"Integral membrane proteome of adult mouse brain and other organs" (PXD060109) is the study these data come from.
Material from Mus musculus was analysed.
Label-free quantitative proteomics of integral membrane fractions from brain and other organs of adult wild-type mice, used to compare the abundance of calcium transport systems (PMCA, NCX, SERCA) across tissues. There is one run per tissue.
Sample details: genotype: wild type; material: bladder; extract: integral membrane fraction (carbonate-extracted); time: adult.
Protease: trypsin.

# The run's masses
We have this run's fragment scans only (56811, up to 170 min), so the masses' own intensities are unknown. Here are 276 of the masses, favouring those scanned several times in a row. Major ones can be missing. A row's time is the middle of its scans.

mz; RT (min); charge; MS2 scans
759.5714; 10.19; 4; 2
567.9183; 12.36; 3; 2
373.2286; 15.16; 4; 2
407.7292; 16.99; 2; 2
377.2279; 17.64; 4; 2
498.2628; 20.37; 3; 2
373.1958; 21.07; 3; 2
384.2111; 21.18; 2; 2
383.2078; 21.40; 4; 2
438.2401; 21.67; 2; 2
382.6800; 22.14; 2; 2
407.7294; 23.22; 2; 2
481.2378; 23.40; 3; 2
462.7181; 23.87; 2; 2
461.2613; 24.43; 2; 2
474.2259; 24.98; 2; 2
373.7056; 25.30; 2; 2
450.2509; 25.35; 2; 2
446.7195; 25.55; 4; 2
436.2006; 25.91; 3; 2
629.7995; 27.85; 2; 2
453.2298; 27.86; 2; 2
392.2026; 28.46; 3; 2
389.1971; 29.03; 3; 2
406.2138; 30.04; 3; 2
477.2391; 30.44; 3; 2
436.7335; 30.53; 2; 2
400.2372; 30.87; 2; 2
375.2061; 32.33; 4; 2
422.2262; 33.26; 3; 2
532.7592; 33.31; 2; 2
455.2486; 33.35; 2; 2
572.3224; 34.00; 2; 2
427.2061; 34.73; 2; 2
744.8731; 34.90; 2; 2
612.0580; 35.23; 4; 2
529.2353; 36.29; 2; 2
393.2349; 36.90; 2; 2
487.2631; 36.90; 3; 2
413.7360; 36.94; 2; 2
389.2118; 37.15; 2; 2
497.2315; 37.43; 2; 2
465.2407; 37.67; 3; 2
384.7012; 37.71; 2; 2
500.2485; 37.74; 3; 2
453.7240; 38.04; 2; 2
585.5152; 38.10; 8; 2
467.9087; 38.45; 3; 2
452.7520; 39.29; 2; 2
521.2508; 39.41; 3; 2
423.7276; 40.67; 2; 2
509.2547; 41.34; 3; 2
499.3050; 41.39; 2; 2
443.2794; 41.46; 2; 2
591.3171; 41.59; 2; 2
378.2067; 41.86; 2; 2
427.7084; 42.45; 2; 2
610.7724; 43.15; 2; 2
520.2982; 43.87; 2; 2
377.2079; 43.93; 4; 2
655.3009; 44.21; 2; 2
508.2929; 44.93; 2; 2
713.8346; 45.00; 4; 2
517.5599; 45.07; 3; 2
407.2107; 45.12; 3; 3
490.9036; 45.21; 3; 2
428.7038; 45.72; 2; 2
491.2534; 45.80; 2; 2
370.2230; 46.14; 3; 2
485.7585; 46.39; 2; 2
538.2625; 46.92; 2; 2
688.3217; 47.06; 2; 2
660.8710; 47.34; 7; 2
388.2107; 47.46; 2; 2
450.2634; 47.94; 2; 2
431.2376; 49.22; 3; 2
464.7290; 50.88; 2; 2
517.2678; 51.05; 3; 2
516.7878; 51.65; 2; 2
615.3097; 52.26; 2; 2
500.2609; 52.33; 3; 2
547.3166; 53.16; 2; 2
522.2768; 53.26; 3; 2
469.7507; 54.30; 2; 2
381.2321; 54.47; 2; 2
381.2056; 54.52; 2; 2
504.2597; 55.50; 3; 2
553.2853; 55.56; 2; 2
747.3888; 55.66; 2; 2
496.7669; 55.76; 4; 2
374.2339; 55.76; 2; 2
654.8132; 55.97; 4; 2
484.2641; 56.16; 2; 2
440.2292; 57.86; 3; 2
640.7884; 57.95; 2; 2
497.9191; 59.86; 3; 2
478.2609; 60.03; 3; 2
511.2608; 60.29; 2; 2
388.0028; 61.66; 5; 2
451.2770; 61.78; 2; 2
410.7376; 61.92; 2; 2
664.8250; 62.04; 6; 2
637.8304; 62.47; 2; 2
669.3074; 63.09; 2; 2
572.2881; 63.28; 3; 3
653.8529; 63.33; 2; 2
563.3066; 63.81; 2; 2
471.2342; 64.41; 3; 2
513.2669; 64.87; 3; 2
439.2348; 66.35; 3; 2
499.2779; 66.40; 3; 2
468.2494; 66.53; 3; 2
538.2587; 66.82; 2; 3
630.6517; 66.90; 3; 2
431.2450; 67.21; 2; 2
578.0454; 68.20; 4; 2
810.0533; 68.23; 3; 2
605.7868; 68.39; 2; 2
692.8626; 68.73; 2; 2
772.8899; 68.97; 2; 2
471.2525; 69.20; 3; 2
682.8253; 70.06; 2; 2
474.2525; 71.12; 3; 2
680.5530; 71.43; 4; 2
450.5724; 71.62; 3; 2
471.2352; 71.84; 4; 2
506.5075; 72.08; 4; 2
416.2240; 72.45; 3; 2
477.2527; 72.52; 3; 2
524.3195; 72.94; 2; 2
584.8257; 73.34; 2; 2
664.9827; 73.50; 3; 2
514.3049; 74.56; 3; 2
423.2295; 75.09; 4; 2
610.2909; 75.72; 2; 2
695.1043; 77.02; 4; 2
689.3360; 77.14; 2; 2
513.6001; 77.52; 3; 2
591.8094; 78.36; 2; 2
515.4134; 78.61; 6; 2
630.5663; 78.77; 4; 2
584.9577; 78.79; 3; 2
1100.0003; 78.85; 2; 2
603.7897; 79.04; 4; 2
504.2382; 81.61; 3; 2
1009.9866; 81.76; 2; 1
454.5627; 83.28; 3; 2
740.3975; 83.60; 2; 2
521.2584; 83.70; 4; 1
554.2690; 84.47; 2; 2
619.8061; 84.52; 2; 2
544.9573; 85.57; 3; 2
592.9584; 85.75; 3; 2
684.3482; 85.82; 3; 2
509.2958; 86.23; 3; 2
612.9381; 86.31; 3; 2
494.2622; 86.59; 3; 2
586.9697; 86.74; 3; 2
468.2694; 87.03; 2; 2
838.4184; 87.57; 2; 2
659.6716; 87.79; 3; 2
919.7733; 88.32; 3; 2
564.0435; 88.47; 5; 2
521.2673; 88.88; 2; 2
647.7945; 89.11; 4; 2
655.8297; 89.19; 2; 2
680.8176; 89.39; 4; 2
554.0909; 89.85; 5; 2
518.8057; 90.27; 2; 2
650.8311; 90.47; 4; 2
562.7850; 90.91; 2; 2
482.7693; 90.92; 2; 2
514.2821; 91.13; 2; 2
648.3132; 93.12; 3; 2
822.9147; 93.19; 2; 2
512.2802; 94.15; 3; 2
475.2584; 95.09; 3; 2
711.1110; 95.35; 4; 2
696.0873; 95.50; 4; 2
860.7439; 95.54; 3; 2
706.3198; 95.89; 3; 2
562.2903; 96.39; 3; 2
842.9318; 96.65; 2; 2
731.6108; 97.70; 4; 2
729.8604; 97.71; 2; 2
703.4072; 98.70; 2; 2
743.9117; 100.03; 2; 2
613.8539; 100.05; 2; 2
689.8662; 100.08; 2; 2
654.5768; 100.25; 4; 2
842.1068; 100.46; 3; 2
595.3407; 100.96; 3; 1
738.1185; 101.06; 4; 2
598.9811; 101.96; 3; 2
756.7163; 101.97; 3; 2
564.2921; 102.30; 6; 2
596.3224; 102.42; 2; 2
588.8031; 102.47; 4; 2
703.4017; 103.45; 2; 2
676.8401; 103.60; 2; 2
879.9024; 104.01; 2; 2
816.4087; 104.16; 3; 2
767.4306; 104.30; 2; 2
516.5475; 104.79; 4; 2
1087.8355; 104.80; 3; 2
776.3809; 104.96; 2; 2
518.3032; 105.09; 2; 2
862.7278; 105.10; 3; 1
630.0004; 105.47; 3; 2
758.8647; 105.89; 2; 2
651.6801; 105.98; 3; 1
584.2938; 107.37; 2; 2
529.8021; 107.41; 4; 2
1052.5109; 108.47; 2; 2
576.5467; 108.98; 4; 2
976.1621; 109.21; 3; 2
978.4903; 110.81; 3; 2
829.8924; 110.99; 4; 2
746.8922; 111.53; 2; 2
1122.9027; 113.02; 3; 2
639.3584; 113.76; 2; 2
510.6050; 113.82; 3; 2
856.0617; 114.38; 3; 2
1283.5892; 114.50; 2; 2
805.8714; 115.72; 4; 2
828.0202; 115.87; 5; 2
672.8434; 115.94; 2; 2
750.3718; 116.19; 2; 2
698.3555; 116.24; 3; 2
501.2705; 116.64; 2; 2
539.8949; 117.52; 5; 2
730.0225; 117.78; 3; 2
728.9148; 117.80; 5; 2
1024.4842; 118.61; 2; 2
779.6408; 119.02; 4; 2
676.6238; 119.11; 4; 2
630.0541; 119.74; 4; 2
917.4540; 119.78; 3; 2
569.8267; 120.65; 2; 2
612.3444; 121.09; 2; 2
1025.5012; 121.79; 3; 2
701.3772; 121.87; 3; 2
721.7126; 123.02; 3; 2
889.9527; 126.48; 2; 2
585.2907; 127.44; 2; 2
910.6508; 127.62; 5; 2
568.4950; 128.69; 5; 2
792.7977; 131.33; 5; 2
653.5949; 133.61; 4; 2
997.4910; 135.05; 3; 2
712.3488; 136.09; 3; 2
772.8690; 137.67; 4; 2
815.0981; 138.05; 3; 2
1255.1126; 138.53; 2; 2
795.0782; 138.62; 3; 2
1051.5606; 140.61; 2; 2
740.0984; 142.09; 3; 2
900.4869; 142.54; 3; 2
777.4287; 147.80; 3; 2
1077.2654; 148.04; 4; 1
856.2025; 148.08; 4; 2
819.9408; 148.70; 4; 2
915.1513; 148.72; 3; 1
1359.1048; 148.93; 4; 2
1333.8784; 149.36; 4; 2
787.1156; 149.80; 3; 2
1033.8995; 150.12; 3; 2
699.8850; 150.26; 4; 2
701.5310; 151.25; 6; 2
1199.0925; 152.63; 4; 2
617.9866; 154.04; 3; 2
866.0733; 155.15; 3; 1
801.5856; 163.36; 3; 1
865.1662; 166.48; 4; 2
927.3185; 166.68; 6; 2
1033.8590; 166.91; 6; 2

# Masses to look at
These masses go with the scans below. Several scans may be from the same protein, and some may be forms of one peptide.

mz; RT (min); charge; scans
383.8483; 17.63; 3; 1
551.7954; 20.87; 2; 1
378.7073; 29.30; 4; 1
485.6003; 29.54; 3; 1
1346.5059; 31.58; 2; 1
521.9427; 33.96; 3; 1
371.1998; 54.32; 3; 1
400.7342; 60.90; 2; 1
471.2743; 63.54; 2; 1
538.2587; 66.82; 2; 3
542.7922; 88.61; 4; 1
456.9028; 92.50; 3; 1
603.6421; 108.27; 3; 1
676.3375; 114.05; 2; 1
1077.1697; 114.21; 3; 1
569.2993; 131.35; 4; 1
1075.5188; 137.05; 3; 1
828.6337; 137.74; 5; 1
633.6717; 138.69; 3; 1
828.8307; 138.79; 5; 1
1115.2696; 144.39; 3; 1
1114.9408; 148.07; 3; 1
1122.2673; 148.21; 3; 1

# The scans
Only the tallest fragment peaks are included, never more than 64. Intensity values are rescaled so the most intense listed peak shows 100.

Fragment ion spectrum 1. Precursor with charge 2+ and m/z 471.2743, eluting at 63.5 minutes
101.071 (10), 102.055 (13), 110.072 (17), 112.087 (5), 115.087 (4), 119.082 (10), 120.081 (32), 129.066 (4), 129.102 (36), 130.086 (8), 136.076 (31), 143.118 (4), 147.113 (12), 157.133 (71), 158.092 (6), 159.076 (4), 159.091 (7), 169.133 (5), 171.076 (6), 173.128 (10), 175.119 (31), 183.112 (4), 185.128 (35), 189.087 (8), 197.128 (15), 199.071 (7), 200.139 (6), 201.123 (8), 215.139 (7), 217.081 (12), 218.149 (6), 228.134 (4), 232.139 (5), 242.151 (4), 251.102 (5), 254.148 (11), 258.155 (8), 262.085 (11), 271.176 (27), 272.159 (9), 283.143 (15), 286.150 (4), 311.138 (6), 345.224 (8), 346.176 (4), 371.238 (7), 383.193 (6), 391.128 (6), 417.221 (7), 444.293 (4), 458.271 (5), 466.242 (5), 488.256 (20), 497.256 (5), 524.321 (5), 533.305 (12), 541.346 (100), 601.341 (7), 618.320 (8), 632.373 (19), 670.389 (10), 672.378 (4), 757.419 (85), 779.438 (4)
Fragment ions: 175.119 = y1 +R, 232.139 = y2 +G, 345.224 = y3 +L, 444.293 = y4 +V, 541.346 = y5 +P, 271.176 = y5++, 670.389 = y6 +E, 757.419 = y7 +S, 185.128 = b2 +AL, 272.159 = b3 +S, 158.092 = y1-NH3, 524.321 = y5-NH3, 254.148 = b3-H2O, 383.193 = b4-H2O, 157.133 = a2, 169.133 = internal PV-CO, 173.128 = internal LS-CO, 183.112 = internal LS-H2O, 189.087 = internal SE-CO, 197.128 = internal PV, 199.071 = internal SE-H2O, 201.123 = internal LS, 217.081 = internal SE, 102.055 = immonium E, 112.087 = immonium R-NH3
ID: ALSEPVLGR (secure, 99%)

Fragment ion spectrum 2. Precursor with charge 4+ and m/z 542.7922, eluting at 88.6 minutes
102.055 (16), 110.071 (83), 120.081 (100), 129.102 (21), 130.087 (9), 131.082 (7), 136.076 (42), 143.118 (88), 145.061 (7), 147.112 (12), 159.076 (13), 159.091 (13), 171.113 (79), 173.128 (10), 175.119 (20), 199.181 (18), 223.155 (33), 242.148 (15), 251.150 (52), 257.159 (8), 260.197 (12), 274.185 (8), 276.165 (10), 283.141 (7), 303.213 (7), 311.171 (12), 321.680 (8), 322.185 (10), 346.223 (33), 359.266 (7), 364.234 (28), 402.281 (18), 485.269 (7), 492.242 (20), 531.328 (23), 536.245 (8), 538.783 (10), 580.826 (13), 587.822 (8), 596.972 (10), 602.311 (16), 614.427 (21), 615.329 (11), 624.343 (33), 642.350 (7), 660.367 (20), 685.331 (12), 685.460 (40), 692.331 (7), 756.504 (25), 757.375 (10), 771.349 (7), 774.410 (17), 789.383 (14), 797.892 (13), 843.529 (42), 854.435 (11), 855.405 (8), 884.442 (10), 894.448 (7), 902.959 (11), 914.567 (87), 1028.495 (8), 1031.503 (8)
Fragment ions: 147.112 = y1 +K, 303.213 = y2 +R, 402.281 = y3 +V, 531.328 = y4 +E, 660.367 = y5 +E, 774.410 = y6 +N, 797.892 = y13++, 854.435 = y14++ +L, 902.959 = y15++ +P, 602.311 = y15+++, 251.150 = b2 +HL, 364.234 = b3 +L, 580.826 = b10++, 624.343 = b11++ +S, 129.102 = y1-H2O, 130.087 = y1-NH3, 257.159 = y4-H2O++, 642.350 = y5-H2O, 321.680 = y5-H2O++, 757.375 = y6-NH3, 789.383 = y13-NH3++, 894.448 = y15-NH3++, 346.223 = b3-H2O, 615.329 = b11-H2O++, 223.155 = a2, 102.055 = immonium E, 110.071 = immonium H, 120.081 = immonium F
ID: HLLPLTDRVDSFNEEVRK (secure, 99%)
Likely co-fragmented peptide: AVASAAAALVLK [z=2] - 171.113 = b2, 242.148 = b3, 260.197 = y2, 359.266 = y3, 614.427 = y6, 685.460 = y7, 843.529 = y9, 914.567 = y10

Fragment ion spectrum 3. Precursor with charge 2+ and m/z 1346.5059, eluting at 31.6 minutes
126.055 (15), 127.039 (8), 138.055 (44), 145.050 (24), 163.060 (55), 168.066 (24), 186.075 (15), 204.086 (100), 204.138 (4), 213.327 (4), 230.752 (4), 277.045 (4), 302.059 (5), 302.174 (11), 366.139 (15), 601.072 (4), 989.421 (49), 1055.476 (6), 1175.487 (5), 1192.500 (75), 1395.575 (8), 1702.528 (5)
Fragment ions: no assignments
ID: no reliable match

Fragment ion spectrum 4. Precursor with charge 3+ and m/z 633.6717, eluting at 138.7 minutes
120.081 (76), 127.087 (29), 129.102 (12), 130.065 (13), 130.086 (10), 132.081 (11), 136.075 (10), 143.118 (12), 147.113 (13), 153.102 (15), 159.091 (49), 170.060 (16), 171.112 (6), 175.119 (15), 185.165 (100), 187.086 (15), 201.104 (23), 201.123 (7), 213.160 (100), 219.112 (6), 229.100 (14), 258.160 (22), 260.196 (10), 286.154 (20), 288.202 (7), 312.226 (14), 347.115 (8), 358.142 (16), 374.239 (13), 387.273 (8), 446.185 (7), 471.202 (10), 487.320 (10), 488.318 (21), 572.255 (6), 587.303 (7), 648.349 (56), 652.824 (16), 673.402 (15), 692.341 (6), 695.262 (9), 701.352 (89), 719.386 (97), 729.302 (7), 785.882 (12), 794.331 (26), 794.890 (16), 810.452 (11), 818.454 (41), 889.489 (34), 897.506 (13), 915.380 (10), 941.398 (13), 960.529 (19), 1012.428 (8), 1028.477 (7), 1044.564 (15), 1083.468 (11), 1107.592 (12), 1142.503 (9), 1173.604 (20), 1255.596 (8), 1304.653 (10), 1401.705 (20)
Fragment ions: 147.113 = y1 +K, 260.196 = y2 +L, 374.239 = y3 +N, 487.320 = y4 +L, 673.402 = y5 +W, 810.452 = y6 +H, 897.506 = y7 +S, 1044.564 = y8 +F, 1173.604 = y9 +E, 587.303 = y9++, 1304.653 = y10 +M, 652.824 = y10++, 1401.705 = y11 +P, 701.352 = y11++, 213.160 = b2 +VL, 312.226 = b3 +V, 129.102 = y1-H2O, 130.086 = y1-NH3, 692.341 = y11-H2O++, 785.882 = y12-NH3++, 185.165 = a2, 201.104 = internal PM-CO, 229.100 = internal PM, 258.160 = internal VW-CO, 286.154 = internal VW, 358.142 = internal PME, 729.302 = internal PMEFSH, 120.081 = immonium F, 159.091 = immonium W
ID: VLVWPMEFSHWLNLK (secure, 99%)
Likely co-fragmented peptide: YGQC[+57.0215]WVFAAVAC[+57.0215]TVLR [z=3] - 175.119 = y1, 288.202 = y2, 387.273 = y3, 488.318 = y4, 648.349 = y5, 695.262 = b5, 719.386 = y6, 794.331 = b6, 818.454 = y7, 889.489 = y8, 941.398 = b7, 960.529 = y9, 1012.428 = b8, 1083.468 = b9, 1107.592 = y10

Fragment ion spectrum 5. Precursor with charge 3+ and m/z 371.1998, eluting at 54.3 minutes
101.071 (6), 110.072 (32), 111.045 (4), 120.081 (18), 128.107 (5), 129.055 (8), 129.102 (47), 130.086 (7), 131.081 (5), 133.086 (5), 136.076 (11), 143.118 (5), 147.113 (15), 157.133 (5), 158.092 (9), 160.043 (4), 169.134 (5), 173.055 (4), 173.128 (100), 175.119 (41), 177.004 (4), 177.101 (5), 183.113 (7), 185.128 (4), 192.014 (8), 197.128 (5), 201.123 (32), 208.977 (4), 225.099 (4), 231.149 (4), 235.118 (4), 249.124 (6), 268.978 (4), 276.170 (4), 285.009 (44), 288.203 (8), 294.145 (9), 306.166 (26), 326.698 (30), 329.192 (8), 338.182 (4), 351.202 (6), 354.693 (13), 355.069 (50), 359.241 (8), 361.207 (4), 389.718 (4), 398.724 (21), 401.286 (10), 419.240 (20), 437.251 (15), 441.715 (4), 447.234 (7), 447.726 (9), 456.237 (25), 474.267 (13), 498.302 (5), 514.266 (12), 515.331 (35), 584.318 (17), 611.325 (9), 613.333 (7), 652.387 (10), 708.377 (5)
Fragment ions: 175.119 = y1 +R, 288.203 = y2 +L, 401.286 = y3 +L, 515.331 = y4 +N, 652.387 = y5 +H, 326.698 = y5++, 398.724 = y7++ +GS, 456.237 = y8++ +D, 201.123 = b2 +SL, 158.092 = y1-NH3, 498.302 = y4-NH3, 361.207 = y6-H2O++, 389.718 = y7-H2O++, 447.234 = y8-H2O++, 447.726 = y8-NH3++, 183.113 = b2-H2O, 173.128 = a2, 173.055 = internal DG, 225.099 = internal SH, 110.072 = immonium H
ID: SLDGSHNLLR (secure, 99%)

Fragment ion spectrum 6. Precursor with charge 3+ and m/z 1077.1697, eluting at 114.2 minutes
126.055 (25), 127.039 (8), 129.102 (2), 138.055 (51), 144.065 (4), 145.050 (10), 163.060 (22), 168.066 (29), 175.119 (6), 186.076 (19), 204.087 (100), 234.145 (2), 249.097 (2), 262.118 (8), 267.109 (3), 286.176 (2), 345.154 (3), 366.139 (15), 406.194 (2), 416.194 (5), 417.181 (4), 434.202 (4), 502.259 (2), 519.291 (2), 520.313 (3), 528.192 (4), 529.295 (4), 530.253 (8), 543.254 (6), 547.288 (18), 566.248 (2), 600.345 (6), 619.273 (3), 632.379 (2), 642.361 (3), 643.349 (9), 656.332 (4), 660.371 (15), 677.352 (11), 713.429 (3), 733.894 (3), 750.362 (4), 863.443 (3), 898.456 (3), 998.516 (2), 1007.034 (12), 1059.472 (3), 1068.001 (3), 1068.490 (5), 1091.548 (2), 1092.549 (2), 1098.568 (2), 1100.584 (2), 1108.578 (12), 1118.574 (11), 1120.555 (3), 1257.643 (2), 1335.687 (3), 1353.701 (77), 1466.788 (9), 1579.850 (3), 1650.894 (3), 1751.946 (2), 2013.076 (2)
Fragment ions: 234.145 = y2 +SK, 406.194 = y4 +GD, 543.254 = y5 +H, 656.332 = y6 +L, 898.456 = y8 +EI, 1098.568 = y10 +TV, 1353.701 = y13 +PGT, 677.352 = y13++, 1466.788 = y14 +I, 733.894 = y14++, 1579.850 = y15 +L, 1650.894 = y16 +A, 1751.946 = y17 +T, 262.118 = b2 +NF, 434.202 = b4 +TA, 547.288 = b5 +L, 660.371 = b6 +I, 129.102 = y1-H2O, 1335.687 = y13-H2O, 345.154 = b3-H2O, 416.194 = b4-H2O, 417.181 = b4-NH3, 530.253 = b5-NH3, 642.361 = b6-H2O, 643.349 = b6-NH3, 998.516 = b10-H2O, 519.291 = a5, 632.379 = a6, 138.055 = HexNAc fragment oxonium, 144.065 = HexNAc fragment oxonium, 168.066 = HexNAc-2H2O oxonium, 186.076 = HexNAc-H2O oxonium, 204.087 = HexNAc oxonium, 366.139 = HexHexNAc oxonium, 528.192 = Hex2HexNAc oxonium, 1007.034 = Y0++, 1108.578 = Y1++, 2013.076 = Y0, 286.176 = internal TAL
ID: N[+1216.4229]FTALIPGTTVEILHGDSK (probable, 90%)

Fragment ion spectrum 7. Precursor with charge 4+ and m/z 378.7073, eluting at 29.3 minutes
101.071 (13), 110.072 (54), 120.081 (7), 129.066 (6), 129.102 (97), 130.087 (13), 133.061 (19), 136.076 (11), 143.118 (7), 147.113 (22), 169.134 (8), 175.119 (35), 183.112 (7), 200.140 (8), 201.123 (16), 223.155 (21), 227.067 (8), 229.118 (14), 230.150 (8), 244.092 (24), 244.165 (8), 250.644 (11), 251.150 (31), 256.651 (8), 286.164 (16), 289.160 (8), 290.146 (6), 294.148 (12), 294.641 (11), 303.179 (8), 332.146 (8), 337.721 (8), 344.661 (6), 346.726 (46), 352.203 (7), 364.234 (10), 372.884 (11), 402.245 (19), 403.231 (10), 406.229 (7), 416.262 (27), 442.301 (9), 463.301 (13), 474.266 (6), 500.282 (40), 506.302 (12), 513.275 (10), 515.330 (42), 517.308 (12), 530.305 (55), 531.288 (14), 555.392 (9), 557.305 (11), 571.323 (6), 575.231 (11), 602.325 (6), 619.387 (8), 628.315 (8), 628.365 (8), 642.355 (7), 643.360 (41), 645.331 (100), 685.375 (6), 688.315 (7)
Fragment ions: 175.119 = y1 +R, 290.146 = y2 +D, 403.231 = y3 +L, 500.282 = y4 +P, 250.644 = y4++, 251.150 = b2 +IH, 688.315 = b5 +H[+57.0215]DQ, 344.661 = b5++, 223.155 = a2, 575.231 = internal HH[+57.0215]DQ, 101.071 = immonium Q, 110.072 = immonium H
ID: IHH[+57.0215]DQPVKPLDR (uncertain, 50%) or IHHD[+57.0215]QPVKPLDR (outside chance, 20%)
The site of the modification is ambiguous.

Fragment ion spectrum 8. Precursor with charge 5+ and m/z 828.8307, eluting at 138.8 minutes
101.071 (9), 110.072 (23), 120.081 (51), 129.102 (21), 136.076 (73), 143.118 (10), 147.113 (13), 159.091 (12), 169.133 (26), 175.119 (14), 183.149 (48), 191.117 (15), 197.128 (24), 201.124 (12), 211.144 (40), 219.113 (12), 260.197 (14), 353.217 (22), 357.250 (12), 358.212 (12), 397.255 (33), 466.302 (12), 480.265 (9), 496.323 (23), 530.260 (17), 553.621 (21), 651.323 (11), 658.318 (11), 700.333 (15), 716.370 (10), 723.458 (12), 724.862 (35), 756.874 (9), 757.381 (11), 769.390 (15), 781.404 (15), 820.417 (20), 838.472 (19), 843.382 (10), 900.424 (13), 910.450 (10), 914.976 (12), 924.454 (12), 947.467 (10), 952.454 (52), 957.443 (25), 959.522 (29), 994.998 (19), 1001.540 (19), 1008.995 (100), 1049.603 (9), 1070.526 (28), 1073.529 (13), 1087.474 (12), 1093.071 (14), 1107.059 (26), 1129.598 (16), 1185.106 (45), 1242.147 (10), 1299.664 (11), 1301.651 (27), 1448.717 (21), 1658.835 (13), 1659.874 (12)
Fragment ions: 147.113 = y1 +K, 260.197 = y2 +L, 397.255 = y3 +H, 496.323 = y4 +V, 723.458 = y6 +NI, 838.472 = y7 +D, 1001.540 = y8 +Y, 1129.598 = y9 +Q, 1301.651 = y11 +GD, 651.323 = y11++, 1448.717 = y12 +F, 724.862 = y12++, 781.404 = y13++ +L, 1658.835 = y14 +P, 553.621 = y14+++, 914.976 = y16++ +GI, 219.113 = b2 +AF, 900.424 = b9, 957.443 = b10 +G, 1070.526 = b11 +I, 952.454 = b18++, 1008.995 = b19++ +I, 1107.059 = b21++ +PV, 1185.106 = b23++ +VG, 129.102 = y1-H2O, 191.117 = a2, 169.133 = internal PV-CO, 183.149 = internal IP-CO, 197.128 = internal PV, 211.144 = internal IP, 353.217 = internal PVVG, 358.212 = internal PLF, 466.302 = internal PVVGI, 530.260 = internal PLFGD, 658.318 = internal PLFGDQ, 101.071 = immonium Q, 110.072 = immonium H, 120.081 = immonium F, 136.076 = immonium Y
ID: AFITHGGTN[+0.9840]GIYEAIYHGIPVVGIPLFGDQYDNIVHLK (probable, 90%)

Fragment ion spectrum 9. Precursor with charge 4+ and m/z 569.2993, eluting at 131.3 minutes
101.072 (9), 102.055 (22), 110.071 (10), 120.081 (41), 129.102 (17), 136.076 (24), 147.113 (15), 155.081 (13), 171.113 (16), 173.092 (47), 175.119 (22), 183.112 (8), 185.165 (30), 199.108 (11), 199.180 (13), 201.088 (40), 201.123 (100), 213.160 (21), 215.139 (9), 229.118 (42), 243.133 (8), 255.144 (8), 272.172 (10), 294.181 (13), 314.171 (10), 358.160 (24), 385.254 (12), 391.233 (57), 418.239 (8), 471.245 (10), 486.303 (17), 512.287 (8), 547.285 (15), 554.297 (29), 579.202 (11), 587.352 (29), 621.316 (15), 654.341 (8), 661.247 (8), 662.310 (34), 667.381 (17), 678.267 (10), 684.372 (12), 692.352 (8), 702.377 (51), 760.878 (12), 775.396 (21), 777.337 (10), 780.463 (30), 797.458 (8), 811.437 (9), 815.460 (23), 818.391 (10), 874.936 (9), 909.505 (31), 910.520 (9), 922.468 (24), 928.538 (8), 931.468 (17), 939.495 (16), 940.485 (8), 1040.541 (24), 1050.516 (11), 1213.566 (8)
Fragment ions: 175.119 = y1 +R, 418.239 = y3 +KD, 547.285 = y4 +E, 662.310 = y5 +D, 775.396 = y6 +L, 922.468 = y7 +F, 1050.516 = y8 +Q, 1213.566 = y9 +Y, 692.352 = y11++ +GL, 760.878 = y12++ +H, 818.391 = y13++ +D, 874.936 = y14++ +L, 931.468 = y15++ +L, 621.316 = y15+++, 654.341 = y16+++ +V, 201.088 = b2 +AE, 314.171 = b3 +L, 173.092 = a2, 101.072 = immonium Q, 102.055 = immonium E, 110.071 = immonium H, 120.081 = immonium F, 136.076 = immonium Y
ID: AELVLLDHGLYQFLDEKDR (secure, 99%)
Likely co-fragmented peptide: DLELLYPFK [z=2] - 147.113 = y1, 229.118 = b2, 294.181 = y2, 358.160 = b3, 391.233 = y3, 471.245 = b4, 554.297 = y4, 667.381 = y5, 780.463 = y6, 909.505 = y7

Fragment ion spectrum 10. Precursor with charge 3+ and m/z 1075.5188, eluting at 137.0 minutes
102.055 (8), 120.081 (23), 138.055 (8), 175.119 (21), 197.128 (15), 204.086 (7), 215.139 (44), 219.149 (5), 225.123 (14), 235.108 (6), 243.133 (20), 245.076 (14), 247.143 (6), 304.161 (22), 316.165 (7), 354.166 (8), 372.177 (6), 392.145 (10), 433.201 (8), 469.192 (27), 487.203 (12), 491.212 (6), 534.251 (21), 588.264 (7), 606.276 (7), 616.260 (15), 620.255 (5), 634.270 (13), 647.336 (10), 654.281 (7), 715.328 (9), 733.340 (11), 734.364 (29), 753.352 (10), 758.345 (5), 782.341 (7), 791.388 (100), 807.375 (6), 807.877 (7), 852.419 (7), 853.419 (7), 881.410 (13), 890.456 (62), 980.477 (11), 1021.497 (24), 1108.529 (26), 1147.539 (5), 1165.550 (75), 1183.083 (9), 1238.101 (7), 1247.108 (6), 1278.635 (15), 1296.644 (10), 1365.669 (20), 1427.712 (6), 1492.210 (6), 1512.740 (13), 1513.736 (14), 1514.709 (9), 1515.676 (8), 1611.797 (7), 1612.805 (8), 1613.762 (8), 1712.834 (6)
Fragment ions: 175.119 = y1 +R, 304.161 = y2 +E, 433.201 = y3 +E, 534.251 = y4 +T, 647.336 = y5 +I, 734.364 = y6 +S, 791.388 = y7 +G, 890.456 = y8 +V, 1021.497 = y9 +M, 1108.529 = y10 +S, 1165.550 = y11 +G, 1278.635 = y12 +L, 1365.669 = y13 +S, 1512.740 = y14 +F, 1611.797 = y15 +V, 243.133 = b2 +EI, 372.177 = b3 +E, 487.203 = b4 +D, 634.270 = b5 +F, 733.340 = b6 +V, 807.375 = b15++, 1147.539 = y11-H2O, 1238.101 = y24-NH3++, 225.123 = b2-H2O, 354.166 = b3-H2O, 469.192 = b4-H2O, 616.260 = b5-H2O, 715.328 = b6-H2O, 102.055 = a1, 215.139 = a2, 606.276 = a5, 219.149 = internal FV-CO, 235.108 = internal FS, 245.076 = internal ED, 247.143 = internal FV, 392.145 = internal EDF, 491.212 = internal EDFV, 120.081 = immonium F, 807.877 = b15++ isotope, 1513.736 = y14 isotope, 1612.805 = y15 isotope
ID: EIEDFVQSSGEHGVVVFSLGSMVGSITEER (secure, 99%)

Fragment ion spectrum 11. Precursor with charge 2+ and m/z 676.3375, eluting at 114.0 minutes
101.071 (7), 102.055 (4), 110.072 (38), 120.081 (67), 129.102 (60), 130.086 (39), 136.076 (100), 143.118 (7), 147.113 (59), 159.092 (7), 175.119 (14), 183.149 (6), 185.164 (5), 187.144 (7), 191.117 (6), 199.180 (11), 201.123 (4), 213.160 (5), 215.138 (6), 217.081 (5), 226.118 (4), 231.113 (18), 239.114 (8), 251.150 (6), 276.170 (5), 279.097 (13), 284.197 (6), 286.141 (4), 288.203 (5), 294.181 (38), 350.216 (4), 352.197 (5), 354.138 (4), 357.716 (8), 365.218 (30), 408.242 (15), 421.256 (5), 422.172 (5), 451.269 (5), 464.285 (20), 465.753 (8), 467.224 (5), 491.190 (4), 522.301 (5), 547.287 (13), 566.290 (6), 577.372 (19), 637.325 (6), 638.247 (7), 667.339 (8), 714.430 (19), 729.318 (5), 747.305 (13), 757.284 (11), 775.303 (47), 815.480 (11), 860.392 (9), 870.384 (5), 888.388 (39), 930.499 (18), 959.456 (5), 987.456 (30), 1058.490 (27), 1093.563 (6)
Fragment ions: 147.113 = y1 +K, 294.181 = y2 +F, 365.218 = y3 +A, 464.285 = y4 +V, 577.372 = y5 +L, 714.430 = y6 +H, 357.716 = y6++, 815.480 = y7 +T, 408.242 = y7++, 930.499 = y8 +D, 465.753 = y8++, 1093.563 = y9 +Y, 547.287 = y9++, 422.172 = b3 +[-17.0265]-QFY, 638.247 = b5 +DT, 775.303 = b6 +H, 888.388 = b7 +L, 987.456 = b8 +V, 1058.490 = b9 +A, 129.102 = y1-H2O, 130.086 = y1-NH3, 276.170 = y2-H2O, 757.284 = b6-H2O, 870.384 = b7-H2O, 231.113 = a2, 747.305 = a6, 860.392 = a7, 959.456 = a8, 667.339 = prec-H2O++, 185.164 = internal LV-CO, 213.160 = internal LV, 217.081 = internal DT, 239.114 = internal TH, 251.150 = internal HL, 279.097 = internal YD, 284.197 = internal LVA, 350.216 = internal HLV, 352.197 = internal THL, 354.138 = internal DTH, 421.256 = internal HLVA, 451.269 = internal THLV, 467.224 = internal DTHL, 101.071 = immonium Q, 110.072 = immonium H, 120.081 = immonium F, 136.076 = immonium Y
ID: [-17.0265]-QFYDTHLVAFK (secure, 99%)

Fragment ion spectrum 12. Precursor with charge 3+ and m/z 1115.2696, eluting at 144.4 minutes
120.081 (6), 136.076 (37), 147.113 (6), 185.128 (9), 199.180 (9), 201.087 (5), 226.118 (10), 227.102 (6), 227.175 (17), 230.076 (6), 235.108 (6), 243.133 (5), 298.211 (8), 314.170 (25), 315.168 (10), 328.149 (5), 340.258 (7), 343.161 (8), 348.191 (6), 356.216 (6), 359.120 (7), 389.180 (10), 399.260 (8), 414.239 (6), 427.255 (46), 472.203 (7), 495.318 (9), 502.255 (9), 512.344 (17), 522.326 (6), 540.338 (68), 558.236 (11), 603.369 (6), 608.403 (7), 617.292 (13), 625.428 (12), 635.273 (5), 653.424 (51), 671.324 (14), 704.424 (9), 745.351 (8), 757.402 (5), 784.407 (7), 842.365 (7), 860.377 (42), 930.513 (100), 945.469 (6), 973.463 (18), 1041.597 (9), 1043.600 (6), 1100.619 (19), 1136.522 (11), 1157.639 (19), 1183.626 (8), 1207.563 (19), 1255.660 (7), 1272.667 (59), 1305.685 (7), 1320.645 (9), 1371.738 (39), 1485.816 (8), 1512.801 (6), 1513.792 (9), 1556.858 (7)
Fragment ions: 147.113 = y1 +K, 603.369 = y5, 704.424 = y6 +T, 930.513 = y8 +PE, 1043.600 = y9 +I, 1100.619 = y10 +G, 1157.639 = y11 +G, 1272.667 = y12 +N[+0.9840], 1371.738 = y13 +V, 227.175 = b2 +IL, 298.211 = b3 +A, 427.255 = b4 +E, 540.338 = b5 +L, 653.424 = b6 +L, 1041.597 = b9 +PQY, 1512.801 = b13, 522.326 = b5-H2O, 199.180 = a2, 399.260 = a4, 512.344 = a5, 625.428 = a6, 185.128 = internal LA, 201.087 = internal AE, 226.118 = internal PQ, 227.102 = internal PE, 230.076 = internal N[+0.9840]GG, 235.108 = internal YA, 243.133 = internal EL, 314.170 = internal LAE, 328.149 = internal PET, 343.161 = internal N[+0.9840]GGI, 348.191 = internal LYA, 356.216 = internal ELL, 359.120 = internal DQD, 389.180 = internal PQY, 472.203 = internal LDQD, 558.236 = internal PETTE, 617.292 = internal PQYLD, 671.324 = internal PETTEL, 745.351 = internal PQYLDQ, 136.076 = immonium Y, 1513.792 = b13 isotope
ID: ILAELLPQYLDQDLYAIVN[+0.9840]GGIPETTELLK (secure, 99%)

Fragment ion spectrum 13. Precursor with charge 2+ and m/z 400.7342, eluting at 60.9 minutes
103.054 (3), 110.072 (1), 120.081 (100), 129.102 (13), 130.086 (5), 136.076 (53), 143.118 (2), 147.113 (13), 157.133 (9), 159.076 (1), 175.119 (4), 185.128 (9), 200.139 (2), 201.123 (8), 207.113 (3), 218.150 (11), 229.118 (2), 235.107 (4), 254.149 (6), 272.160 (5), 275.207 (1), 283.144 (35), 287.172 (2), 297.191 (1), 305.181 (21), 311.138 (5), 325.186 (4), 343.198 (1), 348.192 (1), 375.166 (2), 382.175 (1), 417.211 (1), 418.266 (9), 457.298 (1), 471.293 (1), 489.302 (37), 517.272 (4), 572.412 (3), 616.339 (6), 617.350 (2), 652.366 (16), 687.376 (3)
Fragment ions: 175.119 = y1 +R, 517.272 = y5, 616.339 = y6 +V, 687.376 = y7 +A, 185.128 = b2 +LA, 157.133 = a2
ID: LAVDGIGR (outside chance, 35%)
Likely co-fragmented peptide: FYALSAK [z=2] - 147.113 = y1, 218.150 = y2, 305.181 = y3, 311.138 = b2, 382.175 = b3, 418.266 = y4, 489.302 = y5, 652.366 = y6

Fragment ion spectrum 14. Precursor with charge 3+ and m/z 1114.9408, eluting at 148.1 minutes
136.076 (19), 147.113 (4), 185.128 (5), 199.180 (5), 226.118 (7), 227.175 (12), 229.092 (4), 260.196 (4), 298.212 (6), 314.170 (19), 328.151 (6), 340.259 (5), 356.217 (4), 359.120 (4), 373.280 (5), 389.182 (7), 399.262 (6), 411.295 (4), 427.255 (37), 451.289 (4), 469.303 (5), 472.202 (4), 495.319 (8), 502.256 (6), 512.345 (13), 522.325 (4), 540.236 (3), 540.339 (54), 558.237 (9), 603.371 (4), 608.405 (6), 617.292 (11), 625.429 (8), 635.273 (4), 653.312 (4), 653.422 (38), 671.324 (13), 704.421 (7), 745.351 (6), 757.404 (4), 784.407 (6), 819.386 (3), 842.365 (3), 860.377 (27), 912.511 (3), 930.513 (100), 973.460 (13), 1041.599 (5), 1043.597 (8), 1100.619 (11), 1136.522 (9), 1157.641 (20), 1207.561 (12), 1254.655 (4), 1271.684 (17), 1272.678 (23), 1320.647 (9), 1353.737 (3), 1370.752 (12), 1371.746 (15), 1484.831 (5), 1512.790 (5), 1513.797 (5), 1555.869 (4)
Compared with scan 12, this peptide measures about 0.99 Da lighter. The peaks in common include scan 12's b13, y1, y5, y6, y8, y9, y10 and y11. Shifted by that mass: that scan's y12 to 1271.684, y13 to 1370.752.
Fragment ions: 147.113 = y1 +K, 260.196 = y2 +L, 373.280 = y3 +L, 603.371 = y5 +TE, 704.421 = y6 +T, 930.513 = y8 +PE, 1043.597 = y9 +I, 1100.619 = y10 +G, 1157.641 = y11 +G, 1271.684 = y12 +N, 1370.752 = y13 +V, 227.175 = b2 +IL, 298.212 = b3 +A, 427.255 = b4 +E, 540.339 = b5 +L, 653.422 = b6 +L, 1041.599 = b9 +PQY, 1512.790 = b13, 912.511 = y8-H2O, 1254.655 = y12-NH3, 1353.737 = y13-NH3, 522.325 = b5-H2O, 199.180 = a2, 399.262 = a4, 512.345 = a5, 625.429 = a6, 185.128 = internal LA, 226.118 = internal PQ, 229.092 = internal NGG, 314.170 = internal LAE, 328.151 = internal PET, 356.217 = internal ELL, 359.120 = internal DQD, 389.182 = internal PQY, 472.202 = internal LDQD, 558.237 = internal PETTE, 617.292 = internal PQYLD, 671.324 = internal PETTEL, 745.351 = internal PQYLDQ, 136.076 = immonium Y, 1272.678 = y12 isotope, 1371.746 = y13 isotope, 1513.797 = b13 isotope
ID: ILAELLPQYLDQDLYAIVNGGIPETTELLK (secure, 99%)

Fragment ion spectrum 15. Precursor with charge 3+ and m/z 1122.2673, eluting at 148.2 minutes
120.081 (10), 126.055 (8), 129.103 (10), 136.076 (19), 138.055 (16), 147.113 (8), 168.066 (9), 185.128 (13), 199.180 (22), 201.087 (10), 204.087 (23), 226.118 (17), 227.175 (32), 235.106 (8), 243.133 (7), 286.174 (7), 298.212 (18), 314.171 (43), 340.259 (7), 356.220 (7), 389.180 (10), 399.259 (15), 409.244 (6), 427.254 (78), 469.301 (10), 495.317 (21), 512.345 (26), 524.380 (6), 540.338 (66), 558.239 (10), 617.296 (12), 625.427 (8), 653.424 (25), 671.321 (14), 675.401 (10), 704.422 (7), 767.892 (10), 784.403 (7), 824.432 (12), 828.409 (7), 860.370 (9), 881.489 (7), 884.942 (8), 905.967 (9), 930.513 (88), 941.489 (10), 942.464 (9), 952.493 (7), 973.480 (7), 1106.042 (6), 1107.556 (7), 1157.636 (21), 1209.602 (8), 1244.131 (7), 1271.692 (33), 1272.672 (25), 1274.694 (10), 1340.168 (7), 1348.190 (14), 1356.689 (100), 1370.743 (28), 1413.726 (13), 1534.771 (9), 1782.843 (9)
Fragment ions: 147.113 = y1 +K, 704.422 = y6, 930.513 = y8 +PE, 1157.636 = y11 +GGI, 1271.692 = y12 +N, 1370.743 = y13 +V, 1244.131 = y22++, 1356.689 = y24++ +PQ, 227.175 = b2 +IL, 298.212 = b3 +A, 427.254 = b4 +E, 540.338 = b5 +L, 653.424 = b6 +L, 1534.771 = b13, 129.103 = y1-H2O, 1348.190 = y24-NH3++, 409.244 = b4-H2O, 199.180 = a2, 399.259 = a4, 512.345 = a5, 625.427 = a6, 185.128 = internal LA, 201.087 = internal AE, 226.118 = internal PQ, 235.106 = internal YA, 243.133 = internal EL, 314.171 = internal LAE, 356.220 = internal ELL, 389.180 = internal PQY, 558.239 = internal PETTE, 671.321 = internal PETTEL, 136.076 = immonium Y
ID: ILAELLPQYLDQDLYAIVNGGIPETTELLK + a sodium ion in place of a proton (+21.982 Da) (site open) (uncertain, 40%)

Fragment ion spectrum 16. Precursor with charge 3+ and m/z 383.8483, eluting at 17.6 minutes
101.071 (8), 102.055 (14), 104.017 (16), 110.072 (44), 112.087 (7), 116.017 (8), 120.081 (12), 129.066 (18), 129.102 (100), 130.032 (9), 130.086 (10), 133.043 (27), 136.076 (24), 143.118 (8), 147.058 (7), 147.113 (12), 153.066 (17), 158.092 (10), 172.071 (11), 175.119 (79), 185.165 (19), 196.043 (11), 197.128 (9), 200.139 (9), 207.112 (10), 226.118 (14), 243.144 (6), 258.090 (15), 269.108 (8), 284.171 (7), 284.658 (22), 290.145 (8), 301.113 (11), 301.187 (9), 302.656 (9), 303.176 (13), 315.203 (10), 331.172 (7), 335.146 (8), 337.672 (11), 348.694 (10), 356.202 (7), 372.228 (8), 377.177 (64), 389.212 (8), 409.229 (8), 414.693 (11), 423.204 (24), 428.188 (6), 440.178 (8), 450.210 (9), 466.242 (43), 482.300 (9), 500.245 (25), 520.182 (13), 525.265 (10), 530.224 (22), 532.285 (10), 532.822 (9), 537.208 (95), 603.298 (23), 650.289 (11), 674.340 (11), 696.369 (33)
Fragment ions: 175.119 = y1 +R, 290.145 = y2 +D, 377.177 = y3 +S, 537.208 = y4 +C[+57.0215], 269.108 = y4++, 650.289 = y5 +I, 200.139 = b2 +AK, 500.245 = b5 +DGQ, 158.092 = y1-NH3, 520.182 = y4-NH3, 301.113 = internal DGQ, 101.071 = immonium Q, 112.087 = immonium R-NH3, 133.043 = immonium C(cam)
ID: AKDGQIC[+57.0215]SDR (secure, 99%)

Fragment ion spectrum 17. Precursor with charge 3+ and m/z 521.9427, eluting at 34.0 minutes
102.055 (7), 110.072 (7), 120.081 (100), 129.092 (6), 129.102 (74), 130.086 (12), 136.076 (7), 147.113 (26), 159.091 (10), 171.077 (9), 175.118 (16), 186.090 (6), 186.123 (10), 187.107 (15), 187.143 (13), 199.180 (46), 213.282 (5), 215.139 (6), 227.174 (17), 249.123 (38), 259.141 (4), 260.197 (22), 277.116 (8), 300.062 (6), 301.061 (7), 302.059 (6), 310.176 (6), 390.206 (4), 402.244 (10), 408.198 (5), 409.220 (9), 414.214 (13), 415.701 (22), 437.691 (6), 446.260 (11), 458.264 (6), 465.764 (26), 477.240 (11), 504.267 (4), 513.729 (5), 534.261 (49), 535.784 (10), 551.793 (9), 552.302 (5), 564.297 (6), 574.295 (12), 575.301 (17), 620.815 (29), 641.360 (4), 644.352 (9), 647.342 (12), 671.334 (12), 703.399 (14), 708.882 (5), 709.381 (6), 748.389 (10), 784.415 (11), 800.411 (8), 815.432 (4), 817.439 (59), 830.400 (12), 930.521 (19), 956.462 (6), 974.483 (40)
Fragment ions: 175.118 = y1 +R, 390.206 = y3 +NT, 477.240 = y4 +S, 534.261 = y5 +G, 647.342 = y6 +L, 748.389 = y7 +T, 974.483 = y9 +PE, 551.793 = y10++ +K, 644.352 = y12++ +GK, 277.116 = b2 +FE, 259.141 = y2-NH3, 956.462 = y9-H2O, 535.784 = b10-NH3++, 249.123 = a2, 102.055 = immonium E, 120.081 = immonium F
ID: FEGKKPETLGSNTR (secure, 99%)

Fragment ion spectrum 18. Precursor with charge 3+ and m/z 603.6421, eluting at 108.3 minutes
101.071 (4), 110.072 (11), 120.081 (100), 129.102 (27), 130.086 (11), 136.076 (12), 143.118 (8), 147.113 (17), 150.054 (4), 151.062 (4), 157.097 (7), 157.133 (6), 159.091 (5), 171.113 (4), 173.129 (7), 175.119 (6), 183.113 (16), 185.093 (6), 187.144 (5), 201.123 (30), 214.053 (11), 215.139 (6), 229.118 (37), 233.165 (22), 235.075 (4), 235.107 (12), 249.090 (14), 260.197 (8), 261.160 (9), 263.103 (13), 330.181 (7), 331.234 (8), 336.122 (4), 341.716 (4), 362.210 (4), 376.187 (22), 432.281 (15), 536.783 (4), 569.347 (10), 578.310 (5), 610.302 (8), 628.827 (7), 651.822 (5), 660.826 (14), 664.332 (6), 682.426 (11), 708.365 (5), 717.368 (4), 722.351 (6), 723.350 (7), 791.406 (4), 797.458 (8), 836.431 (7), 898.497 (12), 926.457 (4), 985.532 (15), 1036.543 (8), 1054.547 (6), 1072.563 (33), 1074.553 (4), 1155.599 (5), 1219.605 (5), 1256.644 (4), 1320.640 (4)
Fragment ions: 147.113 = y1 +K, 260.197 = y2 +L, 331.234 = y3 +A, 432.281 = y4 +T, 682.426 = y6 +LH, 341.716 = y6++, 797.458 = y7 +D, 898.497 = y8 +T, 985.532 = y9 +S, 1072.563 = y10 +S, 536.783 = y10++, 1219.605 = y11 +M[+15.9949], 610.302 = y11++, 1320.640 = y12 +T, 660.826 = y12++, 717.368 = y13++ +L, 229.118 = b2 +LD, 376.187 = b3 +F, 129.102 = y1-H2O, 130.086 = y1-NH3, 1054.547 = y10-H2O, 1155.599 = y11-CH4SO, 1256.644 = y12-CH4SO, 628.827 = y12-CH4SO++, 651.822 = y12-H2O++, 708.365 = y13-H2O++, 201.123 = a2, 187.144 = internal LT-CO, 215.139 = internal LT, 233.165 = internal FL-CO, 235.075 = internal M[+15.9949]S, 235.107 = internal DF-CO, 249.090 = internal TM[+15.9949], 261.160 = internal FL, 263.103 = internal DF, 336.122 = internal TM[+15.9949]S, 362.210 = internal FLT, 110.072 = immonium H, 120.081 = immonium F
ID: LDFLTM[+15.9949]SSTDLHTALK (secure, 99%)

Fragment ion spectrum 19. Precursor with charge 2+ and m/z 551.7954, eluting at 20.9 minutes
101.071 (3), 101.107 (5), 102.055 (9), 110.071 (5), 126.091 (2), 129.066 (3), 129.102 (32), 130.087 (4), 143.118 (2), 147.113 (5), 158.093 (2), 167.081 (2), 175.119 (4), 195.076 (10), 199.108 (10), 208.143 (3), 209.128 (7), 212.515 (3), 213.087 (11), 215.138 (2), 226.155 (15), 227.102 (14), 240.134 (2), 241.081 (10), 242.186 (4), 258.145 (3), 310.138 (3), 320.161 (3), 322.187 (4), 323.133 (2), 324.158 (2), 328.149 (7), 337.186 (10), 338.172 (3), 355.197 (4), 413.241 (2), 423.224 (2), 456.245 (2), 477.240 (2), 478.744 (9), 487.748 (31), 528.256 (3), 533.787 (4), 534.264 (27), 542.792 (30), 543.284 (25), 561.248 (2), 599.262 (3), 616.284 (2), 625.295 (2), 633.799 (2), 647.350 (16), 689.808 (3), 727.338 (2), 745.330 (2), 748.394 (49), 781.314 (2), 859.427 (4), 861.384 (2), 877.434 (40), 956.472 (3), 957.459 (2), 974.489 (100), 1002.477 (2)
Compared with scan 17, the neutral mass is about 461.23 Da lighter. Recurring here: that scan's y1, y4, y5, y6, y7 and y9.
Fragment ions: 175.119 = y1 +R, 477.240 = y4 +SNT, 534.264 = y5 +G, 647.350 = y6 +L, 748.394 = y7 +T, 877.434 = y8 +E, 974.489 = y9 +P, 487.748 = y9++, 226.155 = b2 +KP, 355.197 = b3 +E, 456.245 = b4 +T, 158.093 = y1-NH3, 859.427 = y8-H2O, 956.472 = y9-H2O, 957.459 = y9-NH3, 478.744 = y9-H2O++, 208.143 = b2-H2O, 209.128 = b2-NH3, 337.186 = b3-H2O, 338.172 = b3-NH3, 101.107 = a1, 542.792 = prec-H2O++, 543.284 = prec-NH3++, 199.108 = internal PE-CO, 215.138 = internal TL, 227.102 = internal PE, 240.134 = internal LGS-H2O, 258.145 = internal LGS, 310.138 = internal PET-H2O, 328.149 = internal PET, 102.055 = immonium E
ID: KPETLGSNTR (secure, 99%)

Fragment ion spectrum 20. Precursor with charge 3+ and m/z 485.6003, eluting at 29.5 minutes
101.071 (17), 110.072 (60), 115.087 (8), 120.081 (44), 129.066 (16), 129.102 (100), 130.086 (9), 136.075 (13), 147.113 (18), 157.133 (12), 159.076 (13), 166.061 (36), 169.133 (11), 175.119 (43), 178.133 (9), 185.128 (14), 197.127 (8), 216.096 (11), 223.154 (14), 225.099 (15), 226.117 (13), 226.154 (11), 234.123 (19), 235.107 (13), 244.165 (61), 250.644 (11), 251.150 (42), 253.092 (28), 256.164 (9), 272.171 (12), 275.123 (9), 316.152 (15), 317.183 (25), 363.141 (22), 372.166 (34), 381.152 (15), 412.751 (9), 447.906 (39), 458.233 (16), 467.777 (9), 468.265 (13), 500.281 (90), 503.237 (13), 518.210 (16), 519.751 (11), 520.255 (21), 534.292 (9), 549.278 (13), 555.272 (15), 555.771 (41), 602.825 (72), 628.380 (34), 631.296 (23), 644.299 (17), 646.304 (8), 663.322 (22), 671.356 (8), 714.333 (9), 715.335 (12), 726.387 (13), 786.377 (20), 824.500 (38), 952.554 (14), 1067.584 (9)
Fragment ions: 175.119 = y1 +R, 500.281 = y4 +PLD, 250.644 = y4++, 628.380 = y5 +K, 824.500 = y7 +PV, 412.751 = y7++, 952.554 = y8 +Q, 1067.584 = y9 +D, 534.292 = y9++, 602.825 = y10++ +H, 671.356 = y11++ +H, 447.906 = y11+++, 251.150 = b2 +IH, 503.237 = b4 +HD, 631.296 = b5 +Q, 316.152 = b5++, 467.777 = y8-H2O++, 468.265 = y8-NH3++, 223.154 = a2, 381.152 = internal HDQ, 518.210 = internal HHDQ, 101.071 = immonium Q, 110.072 = immonium H
ID: IHHDQPVKPLDR (secure, 99%)

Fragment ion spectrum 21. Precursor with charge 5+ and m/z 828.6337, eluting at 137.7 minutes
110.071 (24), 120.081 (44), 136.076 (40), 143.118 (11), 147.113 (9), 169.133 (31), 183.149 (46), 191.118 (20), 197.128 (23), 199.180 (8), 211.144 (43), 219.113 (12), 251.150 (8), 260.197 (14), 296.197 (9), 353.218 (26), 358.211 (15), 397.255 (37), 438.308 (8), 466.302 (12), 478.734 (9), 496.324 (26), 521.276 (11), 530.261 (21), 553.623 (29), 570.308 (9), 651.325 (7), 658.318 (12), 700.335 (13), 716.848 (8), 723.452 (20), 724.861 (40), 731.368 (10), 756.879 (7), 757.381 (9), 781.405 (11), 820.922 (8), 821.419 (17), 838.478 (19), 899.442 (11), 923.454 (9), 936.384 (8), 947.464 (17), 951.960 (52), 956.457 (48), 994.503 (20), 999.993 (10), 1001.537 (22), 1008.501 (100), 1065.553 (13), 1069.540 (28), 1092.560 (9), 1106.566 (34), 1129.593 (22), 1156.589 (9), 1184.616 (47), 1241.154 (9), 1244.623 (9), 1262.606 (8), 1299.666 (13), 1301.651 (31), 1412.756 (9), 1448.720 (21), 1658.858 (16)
Relative to scan 8, this peptide measures about 0.98 Da lighter. The peaks in common include scan 8's y9, y11, y11++, y12, y12++, y13++, y14 and y14+++. Shifted by that mass, divided by the ion's charge: that scan's b9 to 899.442, b10 to 956.457, b11 to 1069.540, b18++ to 951.960, b19++ to 1008.501.
Fragment ions: 147.113 = y1 +K, 260.197 = y2 +L, 397.255 = y3 +H, 496.324 = y4 +V, 723.452 = y6 +NI, 838.478 = y7 +D, 1001.537 = y8 +Y, 1129.593 = y9 +Q, 1244.623 = y10 +D, 1301.651 = y11 +G, 651.325 = y11++, 1448.720 = y12 +F, 724.861 = y12++, 781.405 = y13++ +L, 521.276 = y13+++, 1658.858 = y14 +P, 553.623 = y14+++, 219.113 = b2 +AF, 570.308 = b5 +ITH, 899.442 = b9, 956.457 = b10 +G, 478.734 = b10++, 1069.540 = b11 +I, 716.848 = b14++ +YEA, 923.454 = b17++ +IYH, 951.960 = b18++ +G, 1008.501 = b19++ +I, 1106.566 = b21++ +PV, 1184.616 = b23++ +VG, 1241.154 = b24++ +I, 820.922 = y14-H2O++, 821.419 = y14-NH3++, 999.993 = b19-NH3++, 191.118 = a2, 169.133 = internal PV-CO, 183.149 = internal IP-CO, 197.128 = internal PV, 211.144 = internal IP, 251.150 = internal HL, 296.197 = internal PVV, 353.218 = internal PVVG, 358.211 = internal PLF, 466.302 = internal PVVGI, 530.261 = internal PLFGD, 658.318 = internal PLFGDQ, 110.071 = immonium H, 120.081 = immonium F, 136.076 = immonium Y
ID: AFITHGGTNGIYEAIYHGIPVVGIPLFGDQYDNIVHLK (secure, 99%)

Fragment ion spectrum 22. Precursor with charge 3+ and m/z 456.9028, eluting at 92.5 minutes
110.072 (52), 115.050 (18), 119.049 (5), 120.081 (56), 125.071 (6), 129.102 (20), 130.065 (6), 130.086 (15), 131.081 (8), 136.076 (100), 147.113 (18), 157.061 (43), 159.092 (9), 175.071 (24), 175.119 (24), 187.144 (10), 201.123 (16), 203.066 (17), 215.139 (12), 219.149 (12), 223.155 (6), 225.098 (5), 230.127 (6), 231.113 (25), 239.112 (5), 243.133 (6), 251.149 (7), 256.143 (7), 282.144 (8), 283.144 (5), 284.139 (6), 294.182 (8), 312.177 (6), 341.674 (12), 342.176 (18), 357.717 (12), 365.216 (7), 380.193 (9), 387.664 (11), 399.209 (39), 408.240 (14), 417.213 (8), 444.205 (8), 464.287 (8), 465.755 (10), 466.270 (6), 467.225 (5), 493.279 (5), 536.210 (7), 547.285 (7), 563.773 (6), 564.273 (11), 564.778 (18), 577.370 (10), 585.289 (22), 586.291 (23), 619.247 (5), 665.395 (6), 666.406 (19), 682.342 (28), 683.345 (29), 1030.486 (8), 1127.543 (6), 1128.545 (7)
Relative to scan 11, the neutral mass is about 17.03 Da heavier. Shared peaks include that scan's y2, y3, y4, y5, y6++, y7++, y8++ and y9++.
Fragment ions: 147.113 = y1 +K, 294.182 = y2 +F, 365.216 = y3 +A, 464.287 = y4 +V, 577.370 = y5 +L, 357.717 = y6++ +H, 408.240 = y7++ +T, 465.755 = y8++ +D, 547.285 = y9++ +Y, 129.102 = y1-H2O, 130.086 = y1-NH3, 536.210 = b4-H2O, 387.664 = b6-H2O++, 444.205 = b7-H2O++, 467.225 = internal DTHL, 110.072 = immonium H, 120.081 = immonium F, 136.076 = immonium Y
ID: QFYDTHLVAFK (secure, 99%)

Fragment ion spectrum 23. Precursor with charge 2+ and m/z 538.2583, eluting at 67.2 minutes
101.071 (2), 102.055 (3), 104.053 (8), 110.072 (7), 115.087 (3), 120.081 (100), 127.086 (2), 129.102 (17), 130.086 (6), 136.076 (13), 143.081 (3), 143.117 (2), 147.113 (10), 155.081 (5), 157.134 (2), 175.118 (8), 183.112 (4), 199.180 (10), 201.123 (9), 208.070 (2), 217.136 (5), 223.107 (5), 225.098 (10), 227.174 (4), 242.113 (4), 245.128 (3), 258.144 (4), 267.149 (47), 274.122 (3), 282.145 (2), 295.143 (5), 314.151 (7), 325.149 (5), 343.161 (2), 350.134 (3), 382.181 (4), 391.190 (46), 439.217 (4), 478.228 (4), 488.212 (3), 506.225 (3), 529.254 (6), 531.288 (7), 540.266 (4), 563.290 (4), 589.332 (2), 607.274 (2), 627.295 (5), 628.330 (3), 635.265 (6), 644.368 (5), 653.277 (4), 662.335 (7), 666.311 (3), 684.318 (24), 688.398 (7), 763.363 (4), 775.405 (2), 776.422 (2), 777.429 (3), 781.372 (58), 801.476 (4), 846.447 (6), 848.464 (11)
Fragment ions: 147.113 = y1 +K, 439.217 = y3 +YE, 540.266 = y4 +T, 627.295 = y5 +S, 314.151 = y5++, 684.318 = y6 +G, 781.372 = y7 +P, 391.190 = y7++, 295.143 = b2 +FF, 129.102 = y1-H2O, 130.086 = y1-NH3, 258.144 = y2-H2O, 666.311 = y6-H2O, 763.363 = y7-H2O, 382.181 = y7-H2O++, 267.149 = a2, 529.254 = prec-H2O++, 127.086 = internal PG-CO, 155.081 = internal PG, 242.113 = internal PGS, 245.128 = internal FP, 343.161 = internal PGST, 506.225 = internal PGSTY, 635.265 = internal PGSTYE, 102.055 = immonium E, 120.081 = immonium F, 136.076 = immonium Y
ID: FFPGSTYEK (secure, 99%)

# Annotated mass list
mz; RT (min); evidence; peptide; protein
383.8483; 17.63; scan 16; AKDGQIC[+57.0215]SDR; Itgb5
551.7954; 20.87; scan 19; KPETLGSNTR; Ugt2b34
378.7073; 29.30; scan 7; IHH[+57.0215]DQPVKPLDR (only a guess); Ugt2b34 (or a close relative), if the peptide is right
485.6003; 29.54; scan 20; IHHDQPVKPLDR; Ugt2b34 (or a close relative)
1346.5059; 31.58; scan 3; unlabelled; -
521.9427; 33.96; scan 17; FEGKKPETLGSNTR; Ugt2b34
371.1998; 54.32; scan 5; SLDGSHNLLR; Lrrn4
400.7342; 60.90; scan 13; LAVDGIGR (only a guess); Adck5, if the peptide is right
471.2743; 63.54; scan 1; ALSEPVLGR; Lrrn4
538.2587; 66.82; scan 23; FFPGSTYEK; Ugt2b34
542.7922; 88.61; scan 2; HLLPLTDRVDSFNEEVRK; Itgb5
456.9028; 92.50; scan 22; QFYDTHLVAFK; Lrrn4
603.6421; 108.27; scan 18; LDFLTM[+15.9949]SSTDLHTALK; Ugt2b34
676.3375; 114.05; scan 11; [-17.0265]-QFYDTHLVAFK; Lrrn4
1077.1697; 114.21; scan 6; N[+1216.4229]FTALIPGTTVEILHGDSK; Itgb5
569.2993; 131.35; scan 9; AELVLLDHGLYQFLDEKDR; Adck5
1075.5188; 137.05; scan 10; EIEDFVQSSGEHGVVVFSLGSMVGSITEER; Ugt2b34
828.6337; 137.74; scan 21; AFITHGGTNGIYEAIYHGIPVVGIPLFGDQYDNIVHLK; Ugt2b34
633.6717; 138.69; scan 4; VLVWPMEFSHWLNLK; Ugt2b34
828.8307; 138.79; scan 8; AFITHGGTN[+0.9840]GIYEAIYHGIPVVGIPLFGDQYDNIVHLK; Ugt2b34
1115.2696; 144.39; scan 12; ILAELLPQYLDQDLYAIVN[+0.9840]GGIPETTELLK; Aldh3a2
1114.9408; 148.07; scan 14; ILAELLPQYLDQDLYAIVNGGIPETTELLK; Aldh3a2
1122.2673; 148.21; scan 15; ILAELLPQYLDQDLYAIVNGGIPETTELLK, carrying a sodium ion in place of a proton (+21.982 Da) at an undetermined site (only a guess); Aldh3a2, if the peptide is right

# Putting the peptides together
- Scans 1, 5, 11 and 22: 3 peptides of Leucine-rich repeat neuronal protein 4 (Lrrn4, P59383). These scans cover residues 86-104 and 711-721 of its 733 residues.
- Scans 2, 6 and 16: 3 peptides of Integrin beta-5 (Itgb5, O70309). These scans cover residues 219-236, 347-365 and 596-605 of its 798 residues.
- Scans 4, 8, 10, 17, 18, 19, 20, 21 and 23: 8 peptides of UDP-glucuronosyltransferase (Ugt2b34, Q8K154). These scans cover residues 28-42, 177-185, 294-323, 342-355, 373-410, 418-433 and 451-462 of its 532 residues. 1 of the peptides could also come from a close relative. Scan 7 may belong here too.